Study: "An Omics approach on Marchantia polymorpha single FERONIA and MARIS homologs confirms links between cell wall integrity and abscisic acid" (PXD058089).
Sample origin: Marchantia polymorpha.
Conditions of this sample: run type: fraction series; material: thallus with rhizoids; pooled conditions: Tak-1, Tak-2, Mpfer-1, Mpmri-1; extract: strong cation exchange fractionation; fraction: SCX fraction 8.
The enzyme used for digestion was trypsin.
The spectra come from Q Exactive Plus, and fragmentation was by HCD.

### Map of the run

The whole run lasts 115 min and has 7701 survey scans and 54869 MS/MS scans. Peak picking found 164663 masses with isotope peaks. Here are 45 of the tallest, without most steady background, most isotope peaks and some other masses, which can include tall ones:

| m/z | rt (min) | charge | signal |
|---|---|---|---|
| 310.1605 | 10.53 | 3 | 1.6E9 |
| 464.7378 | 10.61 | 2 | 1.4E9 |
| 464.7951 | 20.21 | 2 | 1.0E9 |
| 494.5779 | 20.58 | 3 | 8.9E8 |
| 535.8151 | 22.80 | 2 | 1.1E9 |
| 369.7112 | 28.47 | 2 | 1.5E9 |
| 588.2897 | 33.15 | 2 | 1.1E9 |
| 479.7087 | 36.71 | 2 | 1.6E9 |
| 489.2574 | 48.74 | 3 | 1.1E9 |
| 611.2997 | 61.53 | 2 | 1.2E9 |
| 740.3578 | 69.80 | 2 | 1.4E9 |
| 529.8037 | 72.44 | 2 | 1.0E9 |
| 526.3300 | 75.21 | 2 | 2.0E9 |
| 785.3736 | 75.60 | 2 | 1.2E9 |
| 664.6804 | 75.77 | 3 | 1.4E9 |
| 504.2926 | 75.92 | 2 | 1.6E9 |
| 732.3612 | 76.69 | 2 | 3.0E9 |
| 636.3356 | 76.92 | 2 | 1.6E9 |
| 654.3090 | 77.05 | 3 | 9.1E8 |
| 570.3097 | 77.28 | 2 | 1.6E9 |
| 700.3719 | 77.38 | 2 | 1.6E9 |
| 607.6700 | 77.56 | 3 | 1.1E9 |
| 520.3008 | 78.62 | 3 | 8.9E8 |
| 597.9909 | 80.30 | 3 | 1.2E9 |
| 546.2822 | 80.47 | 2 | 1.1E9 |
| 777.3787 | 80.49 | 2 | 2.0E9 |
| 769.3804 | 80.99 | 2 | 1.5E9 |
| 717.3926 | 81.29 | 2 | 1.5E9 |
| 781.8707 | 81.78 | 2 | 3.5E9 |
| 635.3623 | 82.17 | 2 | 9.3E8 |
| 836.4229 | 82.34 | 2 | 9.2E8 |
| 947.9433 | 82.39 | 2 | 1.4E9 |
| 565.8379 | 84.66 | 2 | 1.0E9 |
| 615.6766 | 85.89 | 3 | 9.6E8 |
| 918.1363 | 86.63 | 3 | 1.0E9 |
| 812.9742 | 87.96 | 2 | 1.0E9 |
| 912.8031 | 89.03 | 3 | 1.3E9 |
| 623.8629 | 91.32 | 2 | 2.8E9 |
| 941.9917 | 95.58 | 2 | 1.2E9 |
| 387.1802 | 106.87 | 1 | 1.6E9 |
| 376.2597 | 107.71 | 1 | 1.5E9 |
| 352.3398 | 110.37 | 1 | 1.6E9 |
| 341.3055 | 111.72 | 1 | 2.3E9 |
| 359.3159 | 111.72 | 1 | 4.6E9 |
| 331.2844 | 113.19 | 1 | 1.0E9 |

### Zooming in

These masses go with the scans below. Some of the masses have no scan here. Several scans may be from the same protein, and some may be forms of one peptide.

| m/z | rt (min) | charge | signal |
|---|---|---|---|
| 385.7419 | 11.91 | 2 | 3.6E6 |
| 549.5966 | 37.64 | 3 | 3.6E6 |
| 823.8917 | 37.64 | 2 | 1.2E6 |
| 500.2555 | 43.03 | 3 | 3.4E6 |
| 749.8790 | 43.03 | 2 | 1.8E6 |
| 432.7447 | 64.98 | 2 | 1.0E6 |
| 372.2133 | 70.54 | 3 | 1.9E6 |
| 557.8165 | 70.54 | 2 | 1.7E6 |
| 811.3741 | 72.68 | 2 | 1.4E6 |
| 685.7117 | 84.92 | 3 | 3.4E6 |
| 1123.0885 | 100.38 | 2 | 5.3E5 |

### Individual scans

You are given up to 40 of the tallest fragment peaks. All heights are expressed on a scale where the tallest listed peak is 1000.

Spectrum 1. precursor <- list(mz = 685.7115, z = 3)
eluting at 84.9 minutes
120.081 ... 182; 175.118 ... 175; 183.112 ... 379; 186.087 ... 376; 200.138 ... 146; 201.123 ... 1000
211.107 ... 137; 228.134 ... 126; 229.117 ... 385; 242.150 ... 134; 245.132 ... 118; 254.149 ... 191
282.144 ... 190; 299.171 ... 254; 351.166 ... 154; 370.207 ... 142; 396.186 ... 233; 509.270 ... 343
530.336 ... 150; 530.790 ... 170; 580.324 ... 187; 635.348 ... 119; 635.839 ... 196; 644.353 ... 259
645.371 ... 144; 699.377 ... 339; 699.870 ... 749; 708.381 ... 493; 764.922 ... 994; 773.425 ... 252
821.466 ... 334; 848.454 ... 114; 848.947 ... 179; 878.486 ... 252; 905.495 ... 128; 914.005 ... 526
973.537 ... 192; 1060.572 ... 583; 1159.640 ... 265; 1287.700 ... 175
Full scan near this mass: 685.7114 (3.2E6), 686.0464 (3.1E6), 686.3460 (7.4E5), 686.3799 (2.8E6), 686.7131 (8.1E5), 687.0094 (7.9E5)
Peak assignments:
- 175.118: y1 +R
- 530.336: y4 +INK
- 645.371: y5 +D
- 773.425: y6 +Q
- 973.537: y8 +SL
- 1060.572: y9 +S
- 530.790: y9(2+)
- 1159.640: y10 +V
- 580.324: y10(2+)
- 1287.700: y11 +Q
- 644.353: y11(2+)
- 708.381: y12(2+) +Q
- 764.922: y13(2+) +L
- 821.466: y14(2+) +L
- 878.486: y15(2+) +N
- 914.005: y16(2+) +A
- 229.117: b2 +EV
- 635.348: y11-H2O(2+)
- 635.839: y11-NH3(2+)
- 699.377: y12-H2O(2+)
- 699.870: y12-NH3(2+)
- 905.495: y16-NH3(2+)
- 211.107: b2-H2O
- 282.144: b3-H2O
- 396.186: b4-H2O
- 509.270: b5-H2O
- 201.123: a2
- 186.087: internal AN
- 200.138: internal NL-CO
- 228.134: internal NL
- 242.150: internal LQ
- 299.171: internal ANL
- 370.207: internal LQQ
Peptide matches:
1. EVANLLQQVSSLQDINKR | 99%

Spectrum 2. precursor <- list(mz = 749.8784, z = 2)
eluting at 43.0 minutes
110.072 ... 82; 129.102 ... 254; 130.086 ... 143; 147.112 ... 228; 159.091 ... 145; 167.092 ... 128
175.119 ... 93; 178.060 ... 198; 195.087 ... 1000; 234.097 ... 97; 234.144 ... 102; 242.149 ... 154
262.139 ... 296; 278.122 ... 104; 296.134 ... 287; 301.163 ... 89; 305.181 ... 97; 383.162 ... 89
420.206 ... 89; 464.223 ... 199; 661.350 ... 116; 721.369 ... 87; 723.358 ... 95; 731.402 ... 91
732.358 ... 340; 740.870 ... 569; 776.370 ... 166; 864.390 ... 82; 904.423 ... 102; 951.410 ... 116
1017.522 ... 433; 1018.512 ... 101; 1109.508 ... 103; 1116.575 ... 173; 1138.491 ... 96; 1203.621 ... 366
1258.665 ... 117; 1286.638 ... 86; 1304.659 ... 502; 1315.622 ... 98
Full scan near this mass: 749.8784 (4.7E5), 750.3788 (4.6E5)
Peak assignments:
- 147.112: y1 +K
- 234.144: y2 +S
- 305.181: y3 +A
- 420.206: y4 +D
- 661.350: y6 +QL
- 776.370: y7 +D
- 904.423: y8 +Q
- 1017.522: y9 +L
- 1116.575: y10 +V
- 1203.621: y11 +S
- 1304.659: y12 +T
- 721.369: y13(2+) +H
- 195.087: b2 +GH
- 296.134: b3 +T
- 383.162: b4 +S
- 129.102: y1-H2O
- 130.086: y1-NH3
- 1286.638: y12-H2O
- 278.122: b3-H2O
- 464.223: b5-H2O
- 167.092: a2
- 740.870: prec-H2O(2+)
- 242.149: internal LQ
- 110.072: Imm-H
Peptide matches:
1. GHTSVLQDQLDASK | 99%

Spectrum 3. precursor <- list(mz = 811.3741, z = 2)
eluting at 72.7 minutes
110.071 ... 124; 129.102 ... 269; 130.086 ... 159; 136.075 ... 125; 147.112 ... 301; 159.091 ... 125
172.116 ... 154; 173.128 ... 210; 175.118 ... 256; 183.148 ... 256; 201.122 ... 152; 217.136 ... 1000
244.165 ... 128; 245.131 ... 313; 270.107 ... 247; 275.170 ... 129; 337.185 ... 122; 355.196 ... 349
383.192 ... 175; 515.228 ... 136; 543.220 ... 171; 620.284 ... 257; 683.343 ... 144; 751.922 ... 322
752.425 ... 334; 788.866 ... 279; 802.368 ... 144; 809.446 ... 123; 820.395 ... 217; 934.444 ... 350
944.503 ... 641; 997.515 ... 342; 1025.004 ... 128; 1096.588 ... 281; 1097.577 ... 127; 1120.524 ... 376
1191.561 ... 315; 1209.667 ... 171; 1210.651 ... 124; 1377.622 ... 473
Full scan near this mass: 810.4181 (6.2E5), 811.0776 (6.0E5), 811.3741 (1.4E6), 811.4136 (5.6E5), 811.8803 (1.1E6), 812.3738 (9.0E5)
Peak assignments:
- 147.112: y1 +K
- 275.170: y2 +Q
- 620.284: y5 +SEE
- 820.395: y7 +SL
- 934.444: y8 +N
- 1120.524: y9 +W
- 1191.561: y10 +A
- 1377.622: y12 +GE
- 245.131: b2 +MI
- 129.102: y1-H2O
- 130.086: y1-NH3
- 217.136: a2
- 173.128: internal SL-CO
- 201.122: internal SL
- 159.091: Imm-W
Peptide matches:
1. MIGEAWNSLSEEQK | 90%

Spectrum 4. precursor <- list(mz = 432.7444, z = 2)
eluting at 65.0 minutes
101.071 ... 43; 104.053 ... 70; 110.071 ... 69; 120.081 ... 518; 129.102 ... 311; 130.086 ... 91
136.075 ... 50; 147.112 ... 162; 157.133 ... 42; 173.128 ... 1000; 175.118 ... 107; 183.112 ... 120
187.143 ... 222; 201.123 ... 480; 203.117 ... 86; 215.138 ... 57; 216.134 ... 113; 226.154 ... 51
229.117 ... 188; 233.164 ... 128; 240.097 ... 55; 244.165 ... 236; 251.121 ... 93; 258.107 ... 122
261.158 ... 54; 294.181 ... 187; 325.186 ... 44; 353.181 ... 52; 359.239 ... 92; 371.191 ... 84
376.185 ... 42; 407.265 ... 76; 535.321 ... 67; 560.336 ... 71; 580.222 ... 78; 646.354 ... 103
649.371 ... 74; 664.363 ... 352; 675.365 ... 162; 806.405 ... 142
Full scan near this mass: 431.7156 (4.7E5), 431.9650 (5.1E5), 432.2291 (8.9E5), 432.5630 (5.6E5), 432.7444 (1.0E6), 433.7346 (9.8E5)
Peak assignments:
- 147.112: y1 +K
- 294.181: y2 +F
- 407.265: y3 +I
- 535.321: y4 +Q
- 664.363: y5 +E
- 201.123: b2 +SL
- 129.102: y1-H2O
- 130.086: y1-NH3
- 646.354: y5-H2O
- 183.112: b2-H2O
- 173.128: a2
- 233.164: internal IF-CO
- 240.097: internal EQ-H2O
- 258.107: internal EQ
- 261.158: internal IF
- 353.181: internal LEQ-H2O
- 371.191: internal LEQ
- 101.071: Imm-Q
- 120.081: Imm-F
Peptide matches:
1. SLEQIFK | 99%

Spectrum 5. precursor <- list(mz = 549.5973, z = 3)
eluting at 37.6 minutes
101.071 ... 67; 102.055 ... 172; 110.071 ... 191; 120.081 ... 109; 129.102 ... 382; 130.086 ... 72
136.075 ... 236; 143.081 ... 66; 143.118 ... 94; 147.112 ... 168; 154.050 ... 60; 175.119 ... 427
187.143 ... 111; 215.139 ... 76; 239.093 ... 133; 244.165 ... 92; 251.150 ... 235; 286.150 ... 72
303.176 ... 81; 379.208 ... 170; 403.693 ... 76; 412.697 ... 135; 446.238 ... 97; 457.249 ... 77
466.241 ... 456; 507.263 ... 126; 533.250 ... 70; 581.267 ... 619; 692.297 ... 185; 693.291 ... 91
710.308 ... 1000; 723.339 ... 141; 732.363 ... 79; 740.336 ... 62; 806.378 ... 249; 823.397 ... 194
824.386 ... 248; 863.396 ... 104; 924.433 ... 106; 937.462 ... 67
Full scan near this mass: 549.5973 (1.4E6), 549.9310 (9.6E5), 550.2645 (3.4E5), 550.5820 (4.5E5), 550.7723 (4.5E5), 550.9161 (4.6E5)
Peak assignments:
- 175.119: y1 +R
- 303.176: y2 +Q
- 466.241: y3 +Y
- 581.267: y4 +D
- 710.308: y5 +E
- 823.397: y6 +L
- 924.433: y7 +T
- 251.150: b2 +LH
- 379.208: b3 +Q
- 507.263: b4 +Q
- 723.339: b6 +TD
- 824.386: b7 +T
- 412.697: b7(2+)
- 937.462: b8 +L
- 286.150: y2-NH3
- 692.297: y5-H2O
- 806.378: b7-H2O
- 403.693: b7-H2O(2+)
- 187.143: internal TL-CO
- 215.139: internal TL
- 101.071: Imm-Q
- 102.055: Imm-E
- 110.071: Imm-H
- 136.075: Imm-Y
Peptide matches:
1. LHQQTDTLEDYQR | 99%

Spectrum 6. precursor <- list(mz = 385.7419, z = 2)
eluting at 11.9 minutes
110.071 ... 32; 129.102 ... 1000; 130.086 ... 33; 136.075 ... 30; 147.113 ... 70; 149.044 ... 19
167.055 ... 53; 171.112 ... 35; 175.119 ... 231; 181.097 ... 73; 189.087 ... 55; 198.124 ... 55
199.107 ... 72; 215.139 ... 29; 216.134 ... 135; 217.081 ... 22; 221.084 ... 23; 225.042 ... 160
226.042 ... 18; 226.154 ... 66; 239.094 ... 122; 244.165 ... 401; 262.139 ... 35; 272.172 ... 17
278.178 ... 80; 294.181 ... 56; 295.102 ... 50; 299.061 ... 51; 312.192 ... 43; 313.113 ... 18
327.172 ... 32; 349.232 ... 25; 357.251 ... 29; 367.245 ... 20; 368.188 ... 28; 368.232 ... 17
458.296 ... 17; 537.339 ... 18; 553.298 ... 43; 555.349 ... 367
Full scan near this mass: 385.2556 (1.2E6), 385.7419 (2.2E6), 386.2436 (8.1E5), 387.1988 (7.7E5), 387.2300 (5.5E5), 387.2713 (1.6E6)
Peak assignments:
- 147.113: y1 +K
- 244.165: y2 +P
- 357.251: y3 +I
- 458.296: y4 +T
- 555.349: y5 +P
- 278.178: y5(2+)
- 216.134: b2 +SK
- 129.102: y1-H2O
- 130.086: y1-NH3
- 226.154: y2-H2O
- 537.339: y5-H2O
- 198.124: b2-H2O
- 199.107: b2-NH3
- 294.181: internal PTI-H2O
- 312.192: internal PTI
Peptide matches:
1. SKPTIPK | 99%

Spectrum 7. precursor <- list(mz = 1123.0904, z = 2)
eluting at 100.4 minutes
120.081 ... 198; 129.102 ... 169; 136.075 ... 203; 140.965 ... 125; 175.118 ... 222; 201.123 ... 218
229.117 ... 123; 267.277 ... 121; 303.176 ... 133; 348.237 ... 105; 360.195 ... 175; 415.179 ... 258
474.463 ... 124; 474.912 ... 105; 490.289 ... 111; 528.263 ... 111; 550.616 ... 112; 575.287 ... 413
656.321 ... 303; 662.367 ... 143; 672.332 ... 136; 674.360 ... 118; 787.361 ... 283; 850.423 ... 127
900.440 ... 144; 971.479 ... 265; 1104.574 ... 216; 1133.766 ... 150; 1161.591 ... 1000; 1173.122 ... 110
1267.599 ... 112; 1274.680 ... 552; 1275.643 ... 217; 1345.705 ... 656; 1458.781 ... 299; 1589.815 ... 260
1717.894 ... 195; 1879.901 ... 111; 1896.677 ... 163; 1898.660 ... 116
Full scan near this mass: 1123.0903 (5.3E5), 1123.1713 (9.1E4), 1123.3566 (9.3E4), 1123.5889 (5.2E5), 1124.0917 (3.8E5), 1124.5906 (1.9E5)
Peak assignments:
- 490.289: y4
- 662.367: y6 +TA
- 1104.574: y10
- 1161.591: y11 +G
- 1274.680: y12 +I
- 1345.705: y13 +A
- 1458.781: y14 +L
- 1717.894: y17 +GAM
- 229.117: b2 +DI
- 415.179: b4 +EG
- 528.263: b5 +L
- 656.321: b7 +GA
- 787.361: b8 +M
- 900.440: b9 +L
- 971.479: b10 +A
- 129.102: y1-H2O
- 201.123: a2
Peptide matches:
1. DIEGLGAMLAIGDVLDTATIEK | 99%

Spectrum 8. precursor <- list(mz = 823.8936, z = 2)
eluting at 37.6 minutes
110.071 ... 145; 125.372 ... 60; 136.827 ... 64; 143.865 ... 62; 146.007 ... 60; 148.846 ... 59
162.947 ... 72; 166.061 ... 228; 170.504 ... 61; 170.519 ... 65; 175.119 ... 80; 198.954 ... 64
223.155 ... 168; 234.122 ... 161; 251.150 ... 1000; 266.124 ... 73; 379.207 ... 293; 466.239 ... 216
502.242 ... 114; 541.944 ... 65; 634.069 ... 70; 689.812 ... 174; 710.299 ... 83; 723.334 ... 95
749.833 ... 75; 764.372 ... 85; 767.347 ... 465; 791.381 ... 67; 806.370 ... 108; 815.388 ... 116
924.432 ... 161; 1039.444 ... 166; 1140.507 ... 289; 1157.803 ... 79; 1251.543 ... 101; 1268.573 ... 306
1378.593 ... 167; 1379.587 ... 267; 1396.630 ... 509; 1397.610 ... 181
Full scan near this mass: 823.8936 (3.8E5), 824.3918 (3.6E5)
The same neutral mass as scan 5, at another charge and at about the same time. The peaks in common include scan 5's b2, b3, b6, y1, y3, y5 and y7.
Peak assignments:
- 175.119: y1 +R
- 466.239: y3 +YQ
- 710.299: y5 +ED
- 924.432: y7 +TL
- 1140.507: y9 +TD
- 1268.573: y10 +Q
- 1396.630: y11 +Q
- 767.347: y12(2+) +H
- 251.150: b2 +LH
- 379.207: b3 +Q
- 723.334: b6 +QTD
- 1251.543: y10-NH3
- 1379.587: y11-NH3
- 689.812: y11-H2O(2+)
- 806.370: b7-H2O
- 223.155: a2
- 815.388: prec-NH3(2+)
- 266.124: internal HQ
- 110.071: Imm-H
Peptide matches:
1. LHQQTDTLEDYQR | 99%

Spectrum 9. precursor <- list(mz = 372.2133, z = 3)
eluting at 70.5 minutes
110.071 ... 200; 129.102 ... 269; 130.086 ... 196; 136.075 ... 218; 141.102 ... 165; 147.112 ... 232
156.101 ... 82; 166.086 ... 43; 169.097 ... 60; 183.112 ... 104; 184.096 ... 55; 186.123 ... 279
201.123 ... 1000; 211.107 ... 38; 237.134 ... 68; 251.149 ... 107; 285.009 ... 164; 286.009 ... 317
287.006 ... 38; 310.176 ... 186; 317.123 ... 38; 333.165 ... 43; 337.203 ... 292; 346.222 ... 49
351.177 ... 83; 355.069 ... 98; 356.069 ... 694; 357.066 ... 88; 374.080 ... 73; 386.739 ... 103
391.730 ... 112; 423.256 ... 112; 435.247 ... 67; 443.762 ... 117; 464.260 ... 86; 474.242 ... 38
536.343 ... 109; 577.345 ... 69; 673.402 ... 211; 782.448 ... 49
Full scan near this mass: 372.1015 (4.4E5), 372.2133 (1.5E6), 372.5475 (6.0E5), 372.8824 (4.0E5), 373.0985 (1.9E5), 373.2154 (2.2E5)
Peak assignments:
- 147.112: y1 +K
- 310.176: y2 +Y
- 423.256: y3 +L
- 536.343: y4 +L
- 673.402: y5 +H
- 337.203: y5(2+)
- 386.739: y6(2+) +V
- 443.762: y7(2+) +N
- 129.102: y1-H2O
- 130.086: y1-NH3
- 435.247: y7-NH3(2+)
- 211.107: b2-H2O
- 201.123: a2
- 237.134: internal VH
- 251.149: internal HL
- 351.177: internal NVH
- 464.260: internal LNVH
- 110.071: Imm-H
- 136.075: Imm-Y
Peptide matches:
1. DLNVHLLYK | 99%

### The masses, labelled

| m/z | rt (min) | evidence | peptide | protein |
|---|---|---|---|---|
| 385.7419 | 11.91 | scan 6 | SKPTIPK | HMG box domain-containing protein (A0A176VRM0) |
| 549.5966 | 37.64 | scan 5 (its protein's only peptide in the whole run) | LHQQTDTLEDYQR | Uncharacterized protein (A0A176WNS6) (rests on one peptide) |
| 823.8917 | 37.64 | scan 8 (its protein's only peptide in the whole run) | LHQQTDTLEDYQR | Uncharacterized protein (A0A176WNS6) (rests on one peptide) |
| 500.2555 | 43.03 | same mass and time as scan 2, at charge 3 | GHTSVLQDQLDASK | Kinesin-like protein (A0A176VQ26) |
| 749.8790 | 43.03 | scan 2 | GHTSVLQDQLDASK | Kinesin-like protein (A0A176VQ26) |
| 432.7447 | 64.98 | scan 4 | SLEQIFK | Kinesin-like protein (A0A176VQ26) |
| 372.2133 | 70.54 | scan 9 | DLNVHLLYK | HMG box domain-containing protein (A0A176VRM0) |
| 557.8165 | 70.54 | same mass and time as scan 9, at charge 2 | DLNVHLLYK | HMG box domain-containing protein (A0A176VRM0) |
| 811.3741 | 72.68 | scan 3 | MIGEAWNSLSEEQK | HMG box domain-containing protein (A0A176VRM0) |
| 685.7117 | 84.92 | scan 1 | EVANLLQQVSSLQDINKR | Kinesin-like protein (A0A176VQ26) |
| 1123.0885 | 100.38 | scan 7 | DIEGLGAMLAIGDVLDTATIEK | NAD(P)-binding domain-containing protein (A0A176VJ11) |

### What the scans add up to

- Scans 1, 2 and 4: 3 peptides of Kinesin-like protein (AXG93_4697s1400, A0A176VQ26). These scans cover residues 241-258, 303-316 and 578-584 of its 868 residues.
- Scans 3, 6 and 9: 3 peptides of HMG box domain-containing protein (AXG93_285s1370, A0A176VRM0). These scans cover residues 98-104, 109-117 and 347-360 of its 527 residues.